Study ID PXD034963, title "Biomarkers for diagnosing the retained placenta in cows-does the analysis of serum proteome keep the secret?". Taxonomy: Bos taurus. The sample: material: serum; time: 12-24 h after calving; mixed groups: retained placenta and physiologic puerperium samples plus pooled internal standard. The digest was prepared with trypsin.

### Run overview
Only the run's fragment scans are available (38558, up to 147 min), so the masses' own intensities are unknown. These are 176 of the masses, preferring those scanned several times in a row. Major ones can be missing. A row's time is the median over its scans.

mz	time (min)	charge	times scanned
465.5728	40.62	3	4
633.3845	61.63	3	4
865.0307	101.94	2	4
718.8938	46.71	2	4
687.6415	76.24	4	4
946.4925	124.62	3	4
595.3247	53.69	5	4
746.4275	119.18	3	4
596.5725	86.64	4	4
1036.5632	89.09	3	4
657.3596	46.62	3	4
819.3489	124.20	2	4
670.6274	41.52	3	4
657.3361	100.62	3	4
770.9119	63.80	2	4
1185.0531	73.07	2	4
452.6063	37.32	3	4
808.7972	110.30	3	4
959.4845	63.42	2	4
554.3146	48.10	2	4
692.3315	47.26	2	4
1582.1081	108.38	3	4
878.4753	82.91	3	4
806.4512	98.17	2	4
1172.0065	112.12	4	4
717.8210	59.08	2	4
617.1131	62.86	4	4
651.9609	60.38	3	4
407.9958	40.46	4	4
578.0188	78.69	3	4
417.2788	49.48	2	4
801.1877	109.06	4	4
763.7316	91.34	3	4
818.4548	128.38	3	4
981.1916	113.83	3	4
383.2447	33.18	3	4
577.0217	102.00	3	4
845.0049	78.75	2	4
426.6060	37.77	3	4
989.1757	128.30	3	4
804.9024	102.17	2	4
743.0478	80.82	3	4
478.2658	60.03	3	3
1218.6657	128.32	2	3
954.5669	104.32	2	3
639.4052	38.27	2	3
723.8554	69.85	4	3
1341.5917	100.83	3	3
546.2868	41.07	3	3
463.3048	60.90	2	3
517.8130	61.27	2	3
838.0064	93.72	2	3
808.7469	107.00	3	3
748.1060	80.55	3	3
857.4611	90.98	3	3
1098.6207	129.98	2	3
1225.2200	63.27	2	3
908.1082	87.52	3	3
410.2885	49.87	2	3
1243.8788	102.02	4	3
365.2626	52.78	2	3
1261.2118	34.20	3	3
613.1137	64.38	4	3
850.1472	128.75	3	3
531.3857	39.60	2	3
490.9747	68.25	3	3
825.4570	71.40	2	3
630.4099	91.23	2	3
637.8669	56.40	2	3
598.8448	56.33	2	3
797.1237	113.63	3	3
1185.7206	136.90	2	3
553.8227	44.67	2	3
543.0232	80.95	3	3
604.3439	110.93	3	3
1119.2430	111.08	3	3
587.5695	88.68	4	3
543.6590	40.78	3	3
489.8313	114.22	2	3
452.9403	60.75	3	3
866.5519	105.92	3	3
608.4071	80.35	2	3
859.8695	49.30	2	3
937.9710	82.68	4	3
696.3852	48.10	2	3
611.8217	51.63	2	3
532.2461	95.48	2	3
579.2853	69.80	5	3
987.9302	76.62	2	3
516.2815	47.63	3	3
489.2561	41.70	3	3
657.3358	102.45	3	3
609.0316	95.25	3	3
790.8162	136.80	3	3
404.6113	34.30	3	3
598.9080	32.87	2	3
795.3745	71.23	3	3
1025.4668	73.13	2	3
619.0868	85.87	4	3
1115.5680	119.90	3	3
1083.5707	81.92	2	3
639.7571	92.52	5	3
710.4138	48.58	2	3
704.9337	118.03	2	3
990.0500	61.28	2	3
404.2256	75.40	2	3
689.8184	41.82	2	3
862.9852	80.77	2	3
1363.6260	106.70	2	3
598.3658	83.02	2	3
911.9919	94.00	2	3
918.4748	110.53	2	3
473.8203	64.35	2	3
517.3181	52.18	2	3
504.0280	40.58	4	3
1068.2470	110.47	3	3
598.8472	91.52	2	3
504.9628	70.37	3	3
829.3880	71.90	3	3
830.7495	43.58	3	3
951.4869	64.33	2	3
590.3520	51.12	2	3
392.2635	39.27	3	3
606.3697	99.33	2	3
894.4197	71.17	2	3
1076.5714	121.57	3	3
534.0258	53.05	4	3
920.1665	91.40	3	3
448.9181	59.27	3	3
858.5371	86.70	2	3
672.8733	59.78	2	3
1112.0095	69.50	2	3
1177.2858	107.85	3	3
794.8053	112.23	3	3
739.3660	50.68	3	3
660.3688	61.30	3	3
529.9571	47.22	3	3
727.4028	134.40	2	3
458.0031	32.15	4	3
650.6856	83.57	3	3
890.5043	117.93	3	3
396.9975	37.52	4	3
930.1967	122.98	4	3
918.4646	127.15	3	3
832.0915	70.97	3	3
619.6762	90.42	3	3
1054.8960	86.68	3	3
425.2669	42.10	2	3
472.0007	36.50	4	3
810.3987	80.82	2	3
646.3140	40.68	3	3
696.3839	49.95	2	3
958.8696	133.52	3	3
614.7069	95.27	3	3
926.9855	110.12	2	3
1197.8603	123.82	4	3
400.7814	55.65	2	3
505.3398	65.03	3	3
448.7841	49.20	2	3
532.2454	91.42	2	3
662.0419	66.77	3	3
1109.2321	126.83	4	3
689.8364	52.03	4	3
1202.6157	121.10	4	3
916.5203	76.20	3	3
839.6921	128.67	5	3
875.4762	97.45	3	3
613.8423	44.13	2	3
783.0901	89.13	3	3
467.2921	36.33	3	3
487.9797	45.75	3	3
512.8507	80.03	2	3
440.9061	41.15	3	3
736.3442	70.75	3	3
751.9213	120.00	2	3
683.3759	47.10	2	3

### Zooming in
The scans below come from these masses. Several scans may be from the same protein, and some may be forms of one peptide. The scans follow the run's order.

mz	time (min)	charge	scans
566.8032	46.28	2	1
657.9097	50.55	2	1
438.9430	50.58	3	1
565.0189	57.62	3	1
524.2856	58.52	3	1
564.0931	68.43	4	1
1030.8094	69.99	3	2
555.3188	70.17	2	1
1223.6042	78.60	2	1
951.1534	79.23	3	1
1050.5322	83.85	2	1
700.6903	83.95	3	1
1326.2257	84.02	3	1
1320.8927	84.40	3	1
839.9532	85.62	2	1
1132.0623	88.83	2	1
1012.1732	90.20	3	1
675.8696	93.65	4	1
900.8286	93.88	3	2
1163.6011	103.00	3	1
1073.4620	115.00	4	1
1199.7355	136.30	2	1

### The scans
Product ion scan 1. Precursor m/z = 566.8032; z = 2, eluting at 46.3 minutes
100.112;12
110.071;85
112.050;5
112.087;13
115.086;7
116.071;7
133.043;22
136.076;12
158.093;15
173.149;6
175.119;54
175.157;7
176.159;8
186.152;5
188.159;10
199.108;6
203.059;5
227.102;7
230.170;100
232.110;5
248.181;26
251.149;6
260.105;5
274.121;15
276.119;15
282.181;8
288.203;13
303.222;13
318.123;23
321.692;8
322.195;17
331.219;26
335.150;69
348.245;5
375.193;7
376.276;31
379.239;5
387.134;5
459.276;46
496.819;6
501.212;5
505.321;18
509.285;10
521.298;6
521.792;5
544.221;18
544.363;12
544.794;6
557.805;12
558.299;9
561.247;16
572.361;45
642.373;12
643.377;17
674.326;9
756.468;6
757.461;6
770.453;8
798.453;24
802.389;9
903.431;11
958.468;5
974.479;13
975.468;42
Top candidate: [+229.1629]-TQLPEC[+57.0215]R (prob. 0.95)
Source protein: Beta-2-glycoprotein 1 (APOH, P17690)
What each peak is:
ion	m/z
y1	175.119
y2	335.150
y4	561.247
y5	674.326
y6	802.389
b1	331.219
b2	459.276
b3	572.361
b5	798.453
y1-NH3	158.093
y2-NH3	318.123
y4-NH3	544.221
a1	303.222
a3	544.363
parent-H2O²⁺	557.805
int PEC[+57.0215]	387.134
imm. R-NH3	112.087
imm. C(cam)	133.043
cleaved tag	230.170

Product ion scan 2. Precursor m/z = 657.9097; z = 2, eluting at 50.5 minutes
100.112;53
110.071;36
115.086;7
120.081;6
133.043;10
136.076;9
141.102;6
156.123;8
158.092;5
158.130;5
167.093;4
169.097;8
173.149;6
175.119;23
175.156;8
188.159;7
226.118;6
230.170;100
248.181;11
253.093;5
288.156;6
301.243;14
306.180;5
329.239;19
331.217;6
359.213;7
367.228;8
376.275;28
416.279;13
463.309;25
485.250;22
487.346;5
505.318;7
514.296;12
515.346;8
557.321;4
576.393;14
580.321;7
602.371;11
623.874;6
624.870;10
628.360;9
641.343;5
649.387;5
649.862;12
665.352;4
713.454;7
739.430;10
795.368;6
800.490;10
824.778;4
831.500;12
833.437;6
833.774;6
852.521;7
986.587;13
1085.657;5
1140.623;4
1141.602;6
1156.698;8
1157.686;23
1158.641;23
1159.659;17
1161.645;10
Top candidate: [+229.1629]-VSVSHISK[+229.1629] (prob. 0.99)
Source protein: Coagulation factor IX (F9, P00741)
What each peak is:
ion	m/z
y1	376.275
y2	463.309
y3	576.393
y4	713.454
y5	800.490
y7	986.587
b1	329.239
b3	515.346
b4	602.371
b5	739.430
b6	852.521
a1	301.243
a3	487.346
imm. H	110.071
cleaved tag	230.170

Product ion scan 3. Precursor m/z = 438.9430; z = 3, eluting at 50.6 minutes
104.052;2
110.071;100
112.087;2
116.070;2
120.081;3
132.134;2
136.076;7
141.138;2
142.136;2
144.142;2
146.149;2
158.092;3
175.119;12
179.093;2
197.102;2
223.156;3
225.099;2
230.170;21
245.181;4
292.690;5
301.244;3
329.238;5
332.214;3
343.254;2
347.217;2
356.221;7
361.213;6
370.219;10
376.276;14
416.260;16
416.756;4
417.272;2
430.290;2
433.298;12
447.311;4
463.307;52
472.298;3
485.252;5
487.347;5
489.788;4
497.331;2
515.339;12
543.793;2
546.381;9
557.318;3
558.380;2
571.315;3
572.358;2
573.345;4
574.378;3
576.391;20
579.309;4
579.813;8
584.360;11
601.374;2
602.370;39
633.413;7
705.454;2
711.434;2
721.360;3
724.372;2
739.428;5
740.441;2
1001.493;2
The same neutral mass as scan 2, in a different charge state and at about the same time. Shared peaks include scan 2's b1, b3, b4, b5, y1, y2 and y3.
Top candidate: [+229.1629]-VSVSHISK[+229.1629] (prob. 0.99)
Source protein: Coagulation factor IX (F9, P00741)
What each peak is:
ion	m/z
y1	376.276
y2	463.307
y3	576.391
b1	329.238
b3	515.339
b4	602.370
b5	739.428
b5²⁺	370.219
y3-H2O	558.380
b3-H2O	497.331
b4-H2O	584.360
b5-H2O²⁺	361.213
a1	301.244
a3	487.347
a4	574.378
a5	711.434
int SH-CO	197.102
int SH	225.099
imm. H	110.071
cleaved tag	230.170

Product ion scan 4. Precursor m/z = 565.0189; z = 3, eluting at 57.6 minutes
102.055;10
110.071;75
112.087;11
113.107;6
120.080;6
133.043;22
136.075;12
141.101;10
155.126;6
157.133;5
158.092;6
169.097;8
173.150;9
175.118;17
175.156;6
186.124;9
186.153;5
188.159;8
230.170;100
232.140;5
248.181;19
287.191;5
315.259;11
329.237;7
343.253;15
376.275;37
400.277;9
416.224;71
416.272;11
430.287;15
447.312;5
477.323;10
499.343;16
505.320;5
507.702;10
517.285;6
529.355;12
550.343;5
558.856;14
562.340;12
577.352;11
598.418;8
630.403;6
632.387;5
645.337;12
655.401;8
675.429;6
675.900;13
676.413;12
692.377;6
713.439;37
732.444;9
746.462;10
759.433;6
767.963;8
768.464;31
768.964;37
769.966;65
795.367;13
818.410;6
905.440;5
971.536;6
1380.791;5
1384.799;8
Top candidate: [+229.1629]-LSITK[+229.1629]DNSK[+229.1629] (prob. 0.90)
Source protein: Ig-like domain-containing protein (LOC104968484, G3N188)
What each peak is:
ion	m/z
y1	376.275
y3	577.352
y4	692.377
y7²⁺	632.387
y8²⁺	675.900
b1	343.253
b2	430.287
b6²⁺	558.856
b6-NH3²⁺	550.343
a1	315.259
cleaved tag	230.170

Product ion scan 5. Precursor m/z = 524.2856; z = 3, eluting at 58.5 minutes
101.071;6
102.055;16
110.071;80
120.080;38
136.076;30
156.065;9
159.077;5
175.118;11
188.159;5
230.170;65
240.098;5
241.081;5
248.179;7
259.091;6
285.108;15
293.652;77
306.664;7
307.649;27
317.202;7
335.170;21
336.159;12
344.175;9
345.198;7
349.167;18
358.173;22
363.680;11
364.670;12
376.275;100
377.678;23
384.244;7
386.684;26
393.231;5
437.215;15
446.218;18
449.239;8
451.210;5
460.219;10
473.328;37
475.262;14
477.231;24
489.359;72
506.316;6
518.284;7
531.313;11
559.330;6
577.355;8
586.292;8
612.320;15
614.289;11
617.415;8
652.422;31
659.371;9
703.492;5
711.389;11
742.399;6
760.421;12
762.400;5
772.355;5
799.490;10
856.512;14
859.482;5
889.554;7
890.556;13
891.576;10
Top candidate: [+229.1629]-SC[+57.0215]HTGFYLK[+229.1629] (prob. 0.99)
Source protein: Beta-2-glycoprotein 1 (APOH, P17690)
What each peak is:
ion	m/z
y1	376.275
y2	489.359
y3	652.422
y4	799.490
y5	856.512
b1	317.202
b2	477.231
b3	614.289
b3²⁺	307.649
b4²⁺	358.173
b5	772.355
b5²⁺	386.684
b6²⁺	460.219
b4-H2O²⁺	349.167
b5-H2O²⁺	377.678
b6-H2O²⁺	451.210
a2	449.239
a3	586.292
parent-H2O³⁺	518.284
int TG	159.077
imm. H	110.071
imm. F	120.080
imm. Y	136.076
cleaved tag	230.170

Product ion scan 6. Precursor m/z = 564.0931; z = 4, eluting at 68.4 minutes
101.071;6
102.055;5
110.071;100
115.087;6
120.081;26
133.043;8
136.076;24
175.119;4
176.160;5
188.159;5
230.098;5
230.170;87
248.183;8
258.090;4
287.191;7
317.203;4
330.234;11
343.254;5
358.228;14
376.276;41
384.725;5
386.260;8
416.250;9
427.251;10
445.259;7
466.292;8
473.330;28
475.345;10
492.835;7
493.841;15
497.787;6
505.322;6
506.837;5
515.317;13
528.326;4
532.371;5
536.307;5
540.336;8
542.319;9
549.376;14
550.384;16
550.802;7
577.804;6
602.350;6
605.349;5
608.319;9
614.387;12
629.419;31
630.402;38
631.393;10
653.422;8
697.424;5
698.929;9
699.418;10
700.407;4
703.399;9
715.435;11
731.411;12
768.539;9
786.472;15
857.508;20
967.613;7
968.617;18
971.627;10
Top candidate: [+229.1629]-WVVTAAHC[+57.0215]IK[+229.1629]PGVK[+229.1629] (prob. 0.99)
Source protein: Coagulation factor IX (F9, P00741)
What each peak is:
ion	m/z
y1	376.276
y2	475.345
y3	532.371
y4	629.419
y5²⁺	493.841
y6²⁺	550.384
y7²⁺	630.402
y8²⁺	698.929
y8³⁺	466.292
b1	416.250
b2	515.317
b3	614.387
b4	715.435
b5	786.472
b6	857.508
b7²⁺	497.787
b8²⁺	577.804
b10³⁺	542.319
b4-H2O	697.424
imm. H	110.071
imm. C(cam)	133.043
cleaved tag	230.170

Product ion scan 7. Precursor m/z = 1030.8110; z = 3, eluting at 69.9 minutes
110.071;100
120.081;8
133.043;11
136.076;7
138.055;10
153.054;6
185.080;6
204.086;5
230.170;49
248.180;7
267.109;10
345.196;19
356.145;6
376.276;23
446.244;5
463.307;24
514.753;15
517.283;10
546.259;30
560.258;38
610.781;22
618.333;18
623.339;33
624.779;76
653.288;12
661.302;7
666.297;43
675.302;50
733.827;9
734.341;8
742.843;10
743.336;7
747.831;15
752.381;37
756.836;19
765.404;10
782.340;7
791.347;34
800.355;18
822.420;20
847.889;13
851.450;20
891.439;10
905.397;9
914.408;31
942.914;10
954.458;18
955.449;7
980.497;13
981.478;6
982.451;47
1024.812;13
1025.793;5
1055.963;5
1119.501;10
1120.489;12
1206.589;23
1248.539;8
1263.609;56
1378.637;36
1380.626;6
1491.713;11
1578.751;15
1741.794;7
Top candidate: [+229.1629]-DTATFGC[+57.0215]HETYSLDGPEEVEC[+57.0215]SK[+229.1629] (prob. 0.99)
Source protein: Beta-2-glycoprotein 1 (APOH, P17690)
What each peak is:
ion	m/z
y1	376.276
y2	463.307
y3	623.339
y4	752.381
y5	851.450
y6	980.497
y8	1206.589
y9	1263.609
y10	1378.637
y11	1491.713
y12	1578.751
b1	345.196
b2	446.244
b3	517.283
b4	618.333
b5	765.404
b6	822.420
b7	982.451
b8	1119.501
b8²⁺	560.258
b9²⁺	624.779
b10²⁺	675.302
b11²⁺	756.836
b12²⁺	800.355
b14²⁺	914.408
b15²⁺	942.914
b17²⁺	1055.963
b18²⁺	1120.489
b10-H2O²⁺	666.297
b11-H2O²⁺	747.831
b12-H2O²⁺	791.347
b13-H2O²⁺	847.889
b14-H2O²⁺	905.397
a7	954.458
parent-H2O³⁺	1024.812
int HE	267.109
int PEE	356.145
imm. H	110.071
imm. F	120.081
imm. C(cam)	133.043
imm. Y	136.076
cleaved tag	230.170

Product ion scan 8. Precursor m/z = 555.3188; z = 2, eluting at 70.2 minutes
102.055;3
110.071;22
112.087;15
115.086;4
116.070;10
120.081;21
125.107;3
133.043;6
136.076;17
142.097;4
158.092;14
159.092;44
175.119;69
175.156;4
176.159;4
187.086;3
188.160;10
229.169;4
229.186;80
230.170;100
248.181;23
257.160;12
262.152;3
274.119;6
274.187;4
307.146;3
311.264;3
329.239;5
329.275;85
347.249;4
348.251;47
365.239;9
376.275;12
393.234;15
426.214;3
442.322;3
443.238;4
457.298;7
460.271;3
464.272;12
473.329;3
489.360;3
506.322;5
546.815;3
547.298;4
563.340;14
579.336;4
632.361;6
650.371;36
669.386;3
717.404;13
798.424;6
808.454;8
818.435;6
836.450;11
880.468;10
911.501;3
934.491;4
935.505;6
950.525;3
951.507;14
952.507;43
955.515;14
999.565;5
Top candidate: [+229.1629]-YAVSWVR (prob. 0.99)
Source protein: Ig-like domain-containing protein (LOC104968484, G3N188)
What each peak is:
ion	m/z
y1	175.119
y2	274.187
y3	460.271
y4	547.298
y6	717.404
b1	393.234
b2	464.272
b3	563.340
b4	650.371
b5	836.450
y1-NH3	158.092
y2-NH3	257.160
y3-NH3	443.238
b4-H2O	632.361
b5-H2O	818.435
a1	365.239
a5	808.454
imm. R-NH3	112.087
imm. Y	136.076
imm. W	159.092
cleaved tag	230.170

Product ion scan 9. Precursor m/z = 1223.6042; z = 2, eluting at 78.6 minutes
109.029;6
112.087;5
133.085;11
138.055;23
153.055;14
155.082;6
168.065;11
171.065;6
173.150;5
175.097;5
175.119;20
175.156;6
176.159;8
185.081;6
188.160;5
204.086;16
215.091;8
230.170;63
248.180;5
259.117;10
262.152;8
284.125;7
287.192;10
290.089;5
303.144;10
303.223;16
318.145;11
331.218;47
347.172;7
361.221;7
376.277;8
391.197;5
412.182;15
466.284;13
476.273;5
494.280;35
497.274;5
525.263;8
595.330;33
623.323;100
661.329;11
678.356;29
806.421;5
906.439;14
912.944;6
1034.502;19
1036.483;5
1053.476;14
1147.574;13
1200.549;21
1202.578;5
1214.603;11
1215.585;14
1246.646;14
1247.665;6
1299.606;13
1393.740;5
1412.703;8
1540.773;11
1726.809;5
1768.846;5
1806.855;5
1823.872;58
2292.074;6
Top candidate: [+229.1629]-TYEPGEQIVFSC[+57.0215]QPGYVSR (prob. 0.99)
Source protein: Beta-2-glycoprotein 1 (APOH, P17690)
What each peak is:
ion	m/z
y1	175.119
y2	262.152
y3	361.221
y6	678.356
y7	806.421
y9	1053.476
y10	1200.549
y11	1299.606
y12	1412.703
y13	1540.773
y15	1726.809
y16	1823.872
b1	331.218
b2	494.280
b3	623.323
b6	906.439
b7	1034.502
b8	1147.574
b9	1246.646
b10	1393.740
b13	1768.846
y6-NH3	661.329
y16-NH3	1806.855
b2-H2O	476.273
a1	303.223
a2	466.284
a3	595.330
parent-H2O²⁺	1214.603
int PG	155.082
int EPG	284.125
int PGY	318.145
int PGEQ	412.182
int PGEQI	525.263
imm. R-NH3	112.087
cleaved tag	230.170

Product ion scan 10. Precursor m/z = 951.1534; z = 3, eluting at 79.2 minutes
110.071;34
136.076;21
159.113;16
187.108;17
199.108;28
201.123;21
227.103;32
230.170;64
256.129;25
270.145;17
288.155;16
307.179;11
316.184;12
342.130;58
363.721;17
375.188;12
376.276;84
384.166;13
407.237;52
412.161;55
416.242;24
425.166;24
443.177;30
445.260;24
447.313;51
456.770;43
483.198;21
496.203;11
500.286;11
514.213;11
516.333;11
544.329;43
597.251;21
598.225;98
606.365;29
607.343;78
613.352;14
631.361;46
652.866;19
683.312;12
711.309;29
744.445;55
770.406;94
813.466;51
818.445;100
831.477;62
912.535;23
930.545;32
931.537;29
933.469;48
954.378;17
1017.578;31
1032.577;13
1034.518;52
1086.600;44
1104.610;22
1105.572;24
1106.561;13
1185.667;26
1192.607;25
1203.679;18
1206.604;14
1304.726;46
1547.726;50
Top candidate: [+229.1629]-SQVSLSVSSVTPEDTATYYC[+57.0215]AK[+229.1629] (prob. 0.99)
Source protein: Ig-like domain-containing protein (LOC104968484, G3N188)
What each peak is:
ion	m/z
y1	376.276
y2	447.313
y3	607.343
y4	770.406
y5	933.469
y6	1034.518
y8	1206.604
y11	1547.726
b2	445.260
b3	544.329
b4	631.361
b5	744.445
b6	831.477
b7	930.545
b8	1017.578
b9	1104.610
b10	1203.679
b11	1304.726
b4-H2O	613.352
b6-H2O	813.466
b7-H2O	912.535
b9-H2O	1086.600
b10-H2O	1185.667
a3	516.333
int VS-CO	159.113
int VS	187.108
int TP	199.108
int SL	201.123
int PE	227.103
int SLS-H2O	270.145
int SLS	288.155
int PED	342.130
int SSVT	375.188
int TPED	443.177
int PEDTA	514.213
imm. Y	136.076
cleaved tag	230.170

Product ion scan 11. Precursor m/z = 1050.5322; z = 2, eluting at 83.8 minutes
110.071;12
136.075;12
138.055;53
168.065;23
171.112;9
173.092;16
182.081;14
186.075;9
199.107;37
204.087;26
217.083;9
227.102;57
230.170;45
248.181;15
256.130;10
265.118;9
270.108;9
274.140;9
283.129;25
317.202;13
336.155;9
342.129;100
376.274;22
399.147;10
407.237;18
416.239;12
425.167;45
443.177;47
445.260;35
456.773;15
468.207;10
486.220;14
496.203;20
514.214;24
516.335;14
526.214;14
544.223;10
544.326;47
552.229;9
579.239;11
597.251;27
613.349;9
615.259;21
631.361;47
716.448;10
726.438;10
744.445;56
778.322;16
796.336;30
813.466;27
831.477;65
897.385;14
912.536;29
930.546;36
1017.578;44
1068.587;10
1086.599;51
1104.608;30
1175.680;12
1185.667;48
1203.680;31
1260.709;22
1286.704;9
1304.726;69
Relative to scan 10, this peptide measures about 751.39 Da lighter. Recurring here: that scan's b4, b5, b6, b7, b8, b9, b10 and b11. Moved by the same mass: that scan's y5 to 182.081 (y1 here), y6 to 283.129 (y2 here), y11 to 796.336 (y7 here).
Top candidate: [+229.1629]-SQVSLSVSSVTPEDTATY (prob. 0.99)
Source protein: Ig-like domain-containing protein (LOC104968484, G3N188)
What each peak is:
ion	m/z
y1	182.081
y2	283.129
y7	796.336
y8	897.385
b1	317.202
b2	445.260
b3	544.326
b4	631.361
b5	744.445
b6	831.477
b7	930.546
b8	1017.578
b9	1104.608
b10	1203.680
b11	1304.726
y2-H2O	265.118
y3-H2O	336.155
y5-H2O	552.229
y7-H2O	778.322
b4-H2O	613.349
b5-H2O	726.438
b6-H2O	813.466
b7-H2O	912.536
b9-H2O	1086.599
b10-H2O	1185.667
b11-H2O	1286.704
a3	516.335
a5	716.448
a10	1175.680
int TP-CO	171.112
int TA	173.092
int TP	199.107
int DT	217.083
int PE	227.102
int SVS-H2O	256.130
int SVS	274.140
int PED	342.129
int TPED	443.177
int PEDTA	514.214
int PEDTAT	615.259
imm. Y	136.075
cleaved tag	230.170

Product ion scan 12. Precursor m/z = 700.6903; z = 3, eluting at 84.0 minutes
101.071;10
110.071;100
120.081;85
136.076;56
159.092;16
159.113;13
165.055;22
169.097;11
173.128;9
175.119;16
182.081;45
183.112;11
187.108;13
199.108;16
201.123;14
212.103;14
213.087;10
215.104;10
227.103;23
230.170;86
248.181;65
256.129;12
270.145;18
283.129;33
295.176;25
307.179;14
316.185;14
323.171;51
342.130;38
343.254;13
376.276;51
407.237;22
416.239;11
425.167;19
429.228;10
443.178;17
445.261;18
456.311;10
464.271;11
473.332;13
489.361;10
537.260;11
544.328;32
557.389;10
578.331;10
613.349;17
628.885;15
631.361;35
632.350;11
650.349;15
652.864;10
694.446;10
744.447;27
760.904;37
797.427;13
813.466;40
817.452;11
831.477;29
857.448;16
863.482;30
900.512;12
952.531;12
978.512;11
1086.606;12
The same neutral mass as scan 11, in a different charge state and at about the same time. Recurring here: that scan's b2, b3, b4, b5, b6, y1 and y2.
Top candidate: [+229.1629]-SQVSLSVSSVTPEDTATY (prob. 0.90)
Source protein: Ig-like domain-containing protein (LOC104968484, G3N188)
What each peak is:
ion	m/z
y1	182.081
y2	283.129
b2	445.261
b3	544.328
b4	631.361
b5	744.447
b6	831.477
b4-H2O	613.349
b6-H2O	813.466
b9-H2O	1086.606
int PED	342.130
int TPED	443.178
imm. Q	101.071
imm. Y	136.076
cleaved tag	230.170

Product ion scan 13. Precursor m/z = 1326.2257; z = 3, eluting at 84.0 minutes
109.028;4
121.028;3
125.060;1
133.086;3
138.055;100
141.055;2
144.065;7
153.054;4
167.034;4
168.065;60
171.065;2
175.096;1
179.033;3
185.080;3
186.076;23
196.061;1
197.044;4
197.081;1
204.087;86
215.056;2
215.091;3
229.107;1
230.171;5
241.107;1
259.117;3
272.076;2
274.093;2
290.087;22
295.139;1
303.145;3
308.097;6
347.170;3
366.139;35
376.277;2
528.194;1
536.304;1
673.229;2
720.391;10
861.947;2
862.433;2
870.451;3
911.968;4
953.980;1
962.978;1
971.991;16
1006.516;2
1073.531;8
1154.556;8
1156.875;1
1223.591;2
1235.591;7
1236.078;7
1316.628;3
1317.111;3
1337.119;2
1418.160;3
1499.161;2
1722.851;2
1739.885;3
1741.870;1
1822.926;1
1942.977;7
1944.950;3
Top candidate: [+229.1629]-FGN[+2236.7623]WSAQPSC[+57.0215]K[+229.1629] (prob. 0.90)
Source protein: Beta-2-glycoprotein 1 (APOH, P17690)
What each peak is:
ion	m/z
y1	376.277
y2	536.304
y4	720.391
y7	1006.516
oxonium HexNAc fragment	138.055
oxonium HexNAc fragment	144.065
oxonium HexNAc-2H2O	168.065
oxonium HexNAc-H2O	186.076
oxonium HexNAc	204.087
oxonium NeuGc-H2O	290.087
oxonium NeuGc	308.097
oxonium HexHexNAc	366.139
oxonium Hex2HexNAc	528.194
Y0²⁺	870.451
Y1²⁺	971.991
Y2²⁺	1073.531
Y3²⁺	1154.556
Y4²⁺	1235.591
Y5²⁺	1316.628
Y0	1739.885
Y1	1942.977
cleaved tag	230.171

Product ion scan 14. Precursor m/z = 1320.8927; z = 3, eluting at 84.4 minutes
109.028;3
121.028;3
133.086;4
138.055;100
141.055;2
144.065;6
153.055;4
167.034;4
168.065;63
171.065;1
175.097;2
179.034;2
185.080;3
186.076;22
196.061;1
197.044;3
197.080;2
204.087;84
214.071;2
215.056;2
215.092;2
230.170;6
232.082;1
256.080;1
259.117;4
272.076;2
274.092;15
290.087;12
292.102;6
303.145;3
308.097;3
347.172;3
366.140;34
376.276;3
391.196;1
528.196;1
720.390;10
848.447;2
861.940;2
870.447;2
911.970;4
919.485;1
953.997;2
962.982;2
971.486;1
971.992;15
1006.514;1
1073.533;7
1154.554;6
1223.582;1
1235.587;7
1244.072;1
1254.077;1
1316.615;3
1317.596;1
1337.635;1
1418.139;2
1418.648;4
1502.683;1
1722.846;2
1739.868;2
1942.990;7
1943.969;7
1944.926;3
Top candidate: [+229.1629]-FGN[+2220.7674]WSAQPSC[+57.0215]K[+229.1629] (prob. 0.90)
Source protein: Beta-2-glycoprotein 1 (APOH, P17690)
What each peak is:
ion	m/z
y1	376.276
y4	720.390
y5	848.447
y6	919.485
y7	1006.514
oxonium HexNAc fragment	138.055
oxonium HexNAc fragment	144.065
oxonium HexNAc-2H2O	168.065
oxonium HexNAc-H2O	186.076
oxonium HexNAc	204.087
oxonium NeuAc-H2O	274.092
oxonium NeuGc-H2O	290.087
oxonium NeuAc	292.102
oxonium NeuGc	308.097
oxonium HexHexNAc	366.140
oxonium Hex2HexNAc	528.196
Y0²⁺	870.447
Y1²⁺	971.992
Y2²⁺	1073.533
Y3²⁺	1154.554
Y4²⁺	1235.587
Y5²⁺	1316.615
cleaved tag	230.170

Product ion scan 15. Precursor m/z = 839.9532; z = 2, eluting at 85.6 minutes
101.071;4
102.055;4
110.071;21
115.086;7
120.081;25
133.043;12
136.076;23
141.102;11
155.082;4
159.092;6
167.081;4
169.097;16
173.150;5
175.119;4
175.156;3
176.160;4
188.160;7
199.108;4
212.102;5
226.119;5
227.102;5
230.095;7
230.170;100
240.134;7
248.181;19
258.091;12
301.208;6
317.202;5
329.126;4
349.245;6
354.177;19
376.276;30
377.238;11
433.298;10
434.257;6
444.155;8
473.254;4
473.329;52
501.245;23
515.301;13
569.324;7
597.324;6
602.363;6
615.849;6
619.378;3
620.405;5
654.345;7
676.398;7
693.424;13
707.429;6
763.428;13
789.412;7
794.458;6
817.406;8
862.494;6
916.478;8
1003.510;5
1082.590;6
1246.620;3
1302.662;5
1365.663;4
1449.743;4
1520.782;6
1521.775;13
Top candidate: [+229.1629]-FGYGYVSGWGK[+229.1629] (prob. 0.99)
Source protein: Coagulation factor IX (F9, P00741)
What each peak is:
ion	m/z
y1	376.276
y2	433.298
y3	619.378
y4	676.398
y5	763.428
y6	862.494
y8	1082.590
y10	1302.662
b1	377.238
b2	434.257
b3	597.324
b4	654.345
b5	817.406
b6	916.478
b7	1003.510
b9	1246.620
a1	349.245
a3	569.324
a5	789.412
imm. F	120.081
imm. Y	136.076
imm. W	159.092
cleaved tag	230.170

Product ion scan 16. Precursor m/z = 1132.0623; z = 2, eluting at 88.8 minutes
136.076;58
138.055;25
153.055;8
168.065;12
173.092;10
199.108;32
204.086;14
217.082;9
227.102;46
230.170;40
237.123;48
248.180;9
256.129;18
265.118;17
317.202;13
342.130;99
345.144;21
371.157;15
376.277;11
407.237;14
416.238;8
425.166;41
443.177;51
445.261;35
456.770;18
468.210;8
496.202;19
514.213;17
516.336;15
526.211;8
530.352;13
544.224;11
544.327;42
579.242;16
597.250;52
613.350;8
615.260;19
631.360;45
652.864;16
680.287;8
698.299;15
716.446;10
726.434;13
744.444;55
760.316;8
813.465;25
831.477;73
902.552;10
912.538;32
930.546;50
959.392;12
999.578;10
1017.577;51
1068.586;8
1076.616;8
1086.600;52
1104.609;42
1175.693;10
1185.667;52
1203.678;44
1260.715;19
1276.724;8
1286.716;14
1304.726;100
Relative to scan 11, the neutral mass is about 163.06 Da heavier. The peaks in common include scan 11's b4, b5, b6, b7, b8, b9, b10 and b11. Shifted by that mass: scan 11's y1 to 345.144 (y2 here), y7 to 959.392 (y8 here).
Top candidate: [+229.1629]-SQVSLSVSSVTPEDTATYY (prob. 0.99)
Source protein: Ig-like domain-containing protein (LOC104968484, G3N188)
What each peak is:
ion	m/z
y2	345.144
y8	959.392
b1	317.202
b2	445.261
b3	544.327
b4	631.360
b5	744.444
b6	831.477
b7	930.546
b8	1017.577
b9	1104.609
b10	1203.678
b11	1304.726
b4-H2O	613.350
b5-H2O	726.434
b6-H2O	813.465
b7-H2O	912.538
b9-H2O	1086.600
b10-H2O	1185.667
b11-H2O	1286.716
a3	516.336
a5	716.446
a7	902.552
a9	1076.616
a11	1276.724
int TA	173.092
int TP	199.108
int DT	217.082
int PE	227.102
int TY-CO	237.123
int TY	265.118
int PED	342.130
int TPED	443.177
int PEDTA	514.213
int PEDTAT	615.260
imm. Y	136.076
cleaved tag	230.170

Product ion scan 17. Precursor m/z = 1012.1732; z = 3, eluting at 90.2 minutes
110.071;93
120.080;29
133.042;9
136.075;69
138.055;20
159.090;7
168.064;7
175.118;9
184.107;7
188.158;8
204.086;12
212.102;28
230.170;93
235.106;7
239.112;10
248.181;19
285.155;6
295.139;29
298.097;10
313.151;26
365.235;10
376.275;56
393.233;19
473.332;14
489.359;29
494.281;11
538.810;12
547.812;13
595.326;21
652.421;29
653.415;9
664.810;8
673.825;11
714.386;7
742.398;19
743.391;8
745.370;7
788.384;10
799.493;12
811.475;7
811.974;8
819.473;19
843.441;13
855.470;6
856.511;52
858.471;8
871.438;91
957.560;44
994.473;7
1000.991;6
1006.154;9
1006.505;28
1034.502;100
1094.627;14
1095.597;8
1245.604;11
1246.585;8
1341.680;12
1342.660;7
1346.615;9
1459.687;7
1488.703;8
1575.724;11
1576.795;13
Compared with scan 5, this peptide measures about 1463.66 Da heavier. The peaks in common include that scan's y1, y2, y3, y4 and y5.
Top candidate: [+229.1629]-YTTFEYPNTISFSC[+57.0215]HTGFYLK[+229.1629] (prob. 0.99)
Source protein: Beta-2-glycoprotein 1 (APOH, P17690)
What each peak is:
ion	m/z
y1	376.275
y2	489.359
y3	652.421
y4	799.493
y5	856.511
y6	957.560
y7	1094.627
y7²⁺	547.812
y9	1341.680
b1	393.233
b2	494.281
b3	595.326
b4	742.398
b5	871.438
b6	1034.502
b8	1245.604
y7-H2O²⁺	538.810
a1	365.235
a5	843.441
parent-NH3³⁺	1006.505
int PN-CO	184.107
int PN	212.102
int SF	235.106
int HT	239.112
int PNT-H2O	295.139
int C[+57.0215]H	298.097
int PNT	313.151
imm. H	110.071
imm. F	120.080
imm. C(cam)	133.042
imm. Y	136.075
cleaved tag	230.170

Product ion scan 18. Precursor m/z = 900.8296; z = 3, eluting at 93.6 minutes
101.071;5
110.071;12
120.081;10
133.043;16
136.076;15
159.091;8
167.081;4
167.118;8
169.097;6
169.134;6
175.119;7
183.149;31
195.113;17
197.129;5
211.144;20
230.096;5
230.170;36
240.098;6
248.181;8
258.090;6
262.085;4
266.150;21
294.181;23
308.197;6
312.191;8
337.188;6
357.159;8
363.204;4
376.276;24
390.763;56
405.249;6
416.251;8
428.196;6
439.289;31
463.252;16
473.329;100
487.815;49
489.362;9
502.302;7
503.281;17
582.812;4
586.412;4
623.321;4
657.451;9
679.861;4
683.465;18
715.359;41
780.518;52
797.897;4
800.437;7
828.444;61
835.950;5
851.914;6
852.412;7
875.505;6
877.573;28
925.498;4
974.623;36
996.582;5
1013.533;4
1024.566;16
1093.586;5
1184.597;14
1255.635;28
Top candidate: [+229.1629]-WSPDLPVC[+57.0215]APITC[+57.0215]PPPPIPK[+229.1629] (prob. 0.99)
Source protein: Beta-2-glycoprotein 1 (APOH, P17690)
What each peak is:
ion	m/z
y1	376.276
y2	473.329
y3	586.412
y4	683.465
y5	780.518
y5²⁺	390.763
y6	877.573
y6²⁺	439.289
y7	974.623
y7²⁺	487.815
b1	416.251
b2	503.281
b4	715.359
b5	828.444
b6	925.498
b7	1024.566
b8	1184.597
b9	1255.635
int PP-CO	167.118
int AP	169.097
int PV-CO	169.134
int LP-CO	183.149
int PP	195.113
int PV	197.129
int LP	211.144
int C[+57.0215]P-CO	230.096
int C[+57.0215]P	258.090
int TC[+57.0215]	262.085
int PIT-H2O	294.181
int PPI	308.197
int PIT	312.191
int PVC[+57.0215]	357.159
int PPPI	405.249
int PVC[+57.0215]A	428.196
int PPPPI	502.302
imm. C(cam)	133.043
imm. W	159.091
cleaved tag	230.170

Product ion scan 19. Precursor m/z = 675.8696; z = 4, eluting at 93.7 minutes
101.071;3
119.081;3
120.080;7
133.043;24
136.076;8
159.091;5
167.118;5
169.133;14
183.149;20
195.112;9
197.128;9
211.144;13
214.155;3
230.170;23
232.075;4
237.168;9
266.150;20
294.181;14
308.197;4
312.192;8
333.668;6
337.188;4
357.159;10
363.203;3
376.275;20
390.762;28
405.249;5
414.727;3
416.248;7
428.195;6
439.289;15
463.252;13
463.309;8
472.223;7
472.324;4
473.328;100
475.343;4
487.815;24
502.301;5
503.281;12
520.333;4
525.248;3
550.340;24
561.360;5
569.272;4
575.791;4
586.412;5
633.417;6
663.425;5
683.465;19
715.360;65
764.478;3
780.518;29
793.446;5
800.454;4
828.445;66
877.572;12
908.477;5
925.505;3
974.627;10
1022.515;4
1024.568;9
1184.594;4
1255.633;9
The same neutral mass as scan 18, at another charge and at about the same time. Shared peaks include that scan's y3, y4, y5, y5²⁺, y6, y6²⁺, y7 and y7²⁺.
Top candidate: [+229.1629]-WSPDLPVC[+57.0215]APITC[+57.0215]PPPPIPK[+229.1629] (prob. 0.99)
Source protein: Beta-2-glycoprotein 1 (APOH, P17690)
What each peak is:
ion	m/z
y1	376.275
y2	473.328
y2²⁺	237.168
y3	586.412
y4	683.465
y5	780.518
y5²⁺	390.762
y6	877.572
y6²⁺	439.289
y7	974.627
y7²⁺	487.815
b1	416.248
b2	503.281
b4	715.360
b5	828.445
b6	925.505
b7	1024.568
b8	1184.594
b9	1255.633
a5	800.454
int PP-CO	167.118
int PV-CO	169.133
int LP-CO	183.149
int PP	195.112
int PV	197.128
int LP	211.144
int C[+57.0215]A	232.075
int PIT-H2O	294.181
int PPI	308.197
int PIT	312.192
int PVC[+57.0215]	357.159
int PPPI	405.249
int PVC[+57.0215]A	428.195
int PITC[+57.0215]	472.223
int PPPPI	502.301
int PVC[+57.0215]AP	525.248
int PITC[+57.0215]P	569.272
imm. C(cam)	133.043
imm. W	159.091
cleaved tag	230.170

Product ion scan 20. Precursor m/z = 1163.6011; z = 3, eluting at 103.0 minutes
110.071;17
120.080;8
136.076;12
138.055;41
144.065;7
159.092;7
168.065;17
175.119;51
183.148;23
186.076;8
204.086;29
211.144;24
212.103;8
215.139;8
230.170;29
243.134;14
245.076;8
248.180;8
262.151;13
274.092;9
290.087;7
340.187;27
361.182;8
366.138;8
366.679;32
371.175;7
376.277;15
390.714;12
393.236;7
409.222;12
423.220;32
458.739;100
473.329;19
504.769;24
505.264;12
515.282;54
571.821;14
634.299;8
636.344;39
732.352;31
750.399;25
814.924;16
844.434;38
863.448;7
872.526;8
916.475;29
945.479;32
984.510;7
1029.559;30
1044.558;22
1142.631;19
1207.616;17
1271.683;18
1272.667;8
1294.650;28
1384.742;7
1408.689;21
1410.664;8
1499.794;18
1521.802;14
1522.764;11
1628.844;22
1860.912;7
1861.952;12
Top candidate: [+229.1629]-YSHDIALLELDEPLELNSYVTPIC[+57.0215]IADR (prob. 0.99)
Source protein: Coagulation factor IX (F9, P00741)
What each peak is:
ion	m/z
y1	175.119
y3	361.182
y5	634.299
y7	844.434
y8	945.479
y9	1044.558
y10	1207.616
y11	1294.650
y12	1408.689
b1	393.236
b4	732.352
b4²⁺	366.679
b5²⁺	423.220
b6	916.475
b6²⁺	458.739
b7	1029.559
b7²⁺	515.282
b8	1142.631
b8²⁺	571.821
b9	1271.683
b9²⁺	636.344
b11	1499.794
b11²⁺	750.399
b12	1628.844
b12²⁺	814.924
b13²⁺	863.448
b15²⁺	984.510
b20²⁺	1272.667
int PL-CO	183.148
int PL	211.144
int LE-CO	215.139
int LE	243.134
int DE	245.076
int EPL	340.187
int PIC[+57.0215]	371.175
imm. H	110.071
imm. Y	136.076
cleaved tag	230.170

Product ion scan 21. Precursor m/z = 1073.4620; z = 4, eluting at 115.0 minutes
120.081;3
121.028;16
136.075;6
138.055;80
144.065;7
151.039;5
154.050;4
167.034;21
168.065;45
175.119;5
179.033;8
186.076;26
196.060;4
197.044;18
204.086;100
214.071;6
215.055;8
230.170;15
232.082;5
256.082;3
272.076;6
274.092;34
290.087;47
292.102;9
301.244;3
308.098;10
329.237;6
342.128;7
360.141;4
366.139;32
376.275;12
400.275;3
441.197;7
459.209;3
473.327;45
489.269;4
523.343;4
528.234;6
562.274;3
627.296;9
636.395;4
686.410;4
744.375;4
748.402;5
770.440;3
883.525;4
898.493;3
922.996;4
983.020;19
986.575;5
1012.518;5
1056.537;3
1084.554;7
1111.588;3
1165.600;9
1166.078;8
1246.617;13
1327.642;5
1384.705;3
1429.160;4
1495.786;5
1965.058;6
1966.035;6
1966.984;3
Top candidate: [+229.1629]-VC[+57.0215]PFAGILEN[+2527.8577]GTVR selected as M+1 (prob. 0.90)
Source protein: Beta-2-glycoprotein 1 (APOH, P17690)
What each peak is:
ion	m/z
y1	175.119
b1	329.237
b2	489.269
a1	301.244
oxonium HexNAc fragment	138.055
oxonium HexNAc fragment	144.065
oxonium HexNAc-2H2O	168.065
oxonium HexNAc-H2O	186.076
oxonium HexNAc	204.086
oxonium NeuAc-H2O	274.092
oxonium NeuGc-H2O	290.087
oxonium NeuAc	292.102
oxonium NeuGc	308.098
oxonium HexHexNAc	366.139
Y1²⁺	983.020
Y2²⁺	1084.554
Y3²⁺	1165.600
Y4²⁺	1246.617
Y5²⁺	1327.642
Y1	1965.058
imm. F	120.081
cleaved tag	230.170

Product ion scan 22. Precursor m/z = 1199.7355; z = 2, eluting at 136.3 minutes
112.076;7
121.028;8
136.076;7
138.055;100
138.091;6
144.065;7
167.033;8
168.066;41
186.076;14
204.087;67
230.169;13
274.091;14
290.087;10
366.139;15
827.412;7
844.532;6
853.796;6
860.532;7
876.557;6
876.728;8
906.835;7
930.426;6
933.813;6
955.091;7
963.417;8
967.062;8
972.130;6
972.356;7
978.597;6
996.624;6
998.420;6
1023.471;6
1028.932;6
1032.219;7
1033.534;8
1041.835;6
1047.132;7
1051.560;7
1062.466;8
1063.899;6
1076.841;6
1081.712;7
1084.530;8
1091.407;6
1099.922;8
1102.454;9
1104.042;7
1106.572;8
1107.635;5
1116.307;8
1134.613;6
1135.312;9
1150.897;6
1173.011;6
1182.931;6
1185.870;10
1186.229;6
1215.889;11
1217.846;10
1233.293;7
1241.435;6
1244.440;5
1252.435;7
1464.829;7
Top candidate: no peptide assigned

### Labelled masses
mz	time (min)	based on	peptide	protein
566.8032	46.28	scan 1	[+229.1629]-TQLPEC[+57.0215]R	APOH
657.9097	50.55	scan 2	[+229.1629]-VSVSHISK[+229.1629]	F9
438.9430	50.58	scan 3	[+229.1629]-VSVSHISK[+229.1629]	F9
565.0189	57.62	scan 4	[+229.1629]-LSITK[+229.1629]DNSK[+229.1629]	Ig-like domain-containing protein (G3N188)
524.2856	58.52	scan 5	[+229.1629]-SC[+57.0215]HTGFYLK[+229.1629]	APOH
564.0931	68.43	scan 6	[+229.1629]-WVVTAAHC[+57.0215]IK[+229.1629]PGVK[+229.1629]	F9
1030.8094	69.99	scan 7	[+229.1629]-DTATFGC[+57.0215]HETYSLDGPEEVEC[+57.0215]SK[+229.1629]	APOH
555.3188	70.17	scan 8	[+229.1629]-YAVSWVR	Ig-like domain-containing protein (G3N188)
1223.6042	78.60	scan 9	[+229.1629]-TYEPGEQIVFSC[+57.0215]QPGYVSR	APOH
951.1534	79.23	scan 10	[+229.1629]-SQVSLSVSSVTPEDTATYYC[+57.0215]AK[+229.1629]	Ig-like domain-containing protein (G3N188)
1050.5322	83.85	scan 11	[+229.1629]-SQVSLSVSSVTPEDTATY	Ig-like domain-containing protein (G3N188)
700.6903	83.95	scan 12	[+229.1629]-SQVSLSVSSVTPEDTATY	Ig-like domain-containing protein (G3N188)
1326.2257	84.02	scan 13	[+229.1629]-FGN[+2236.7623]WSAQPSC[+57.0215]K[+229.1629]	APOH
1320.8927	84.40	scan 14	[+229.1629]-FGN[+2220.7674]WSAQPSC[+57.0215]K[+229.1629]	APOH
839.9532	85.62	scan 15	[+229.1629]-FGYGYVSGWGK[+229.1629]	F9
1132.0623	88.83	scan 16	[+229.1629]-SQVSLSVSSVTPEDTATYY	Ig-like domain-containing protein (G3N188)
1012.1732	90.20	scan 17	[+229.1629]-YTTFEYPNTISFSC[+57.0215]HTGFYLK[+229.1629]	APOH
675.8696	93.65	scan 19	[+229.1629]-WSPDLPVC[+57.0215]APITC[+57.0215]PPPPIPK[+229.1629]	APOH
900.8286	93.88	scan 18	[+229.1629]-WSPDLPVC[+57.0215]APITC[+57.0215]PPPPIPK[+229.1629]	APOH
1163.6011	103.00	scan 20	[+229.1629]-YSHDIALLELDEPLELNSYVTPIC[+57.0215]IADR	F9
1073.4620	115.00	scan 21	[+229.1629]-VC[+57.0215]PFAGILEN[+2527.8577]GTVR selected as M+1	APOH
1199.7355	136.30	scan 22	not assigned	-

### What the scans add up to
- Scans 1, 5, 7, 9, 13, 14, 17, 18, 19 and 21: 8 peptides of Beta-2-glycoprotein 1 (APOH, P17690). These scans cover residues 40-58, 83-117, 130-149, 195-201 and 228-261 of its 345 residues.
- Scans 2, 3, 6, 15 and 20: 4 peptides of Coagulation factor IX (F9, P00741). These scans cover residues 181-188, 262-275, 313-340 and 349-359 of its 462 residues.
- Scans 4, 8, 10, 11, 12 and 16: 5 peptides of Ig-like domain-containing protein (LOC104968484, G3N188). These scans cover residues 51-57 and 86-116 of its 216 residues.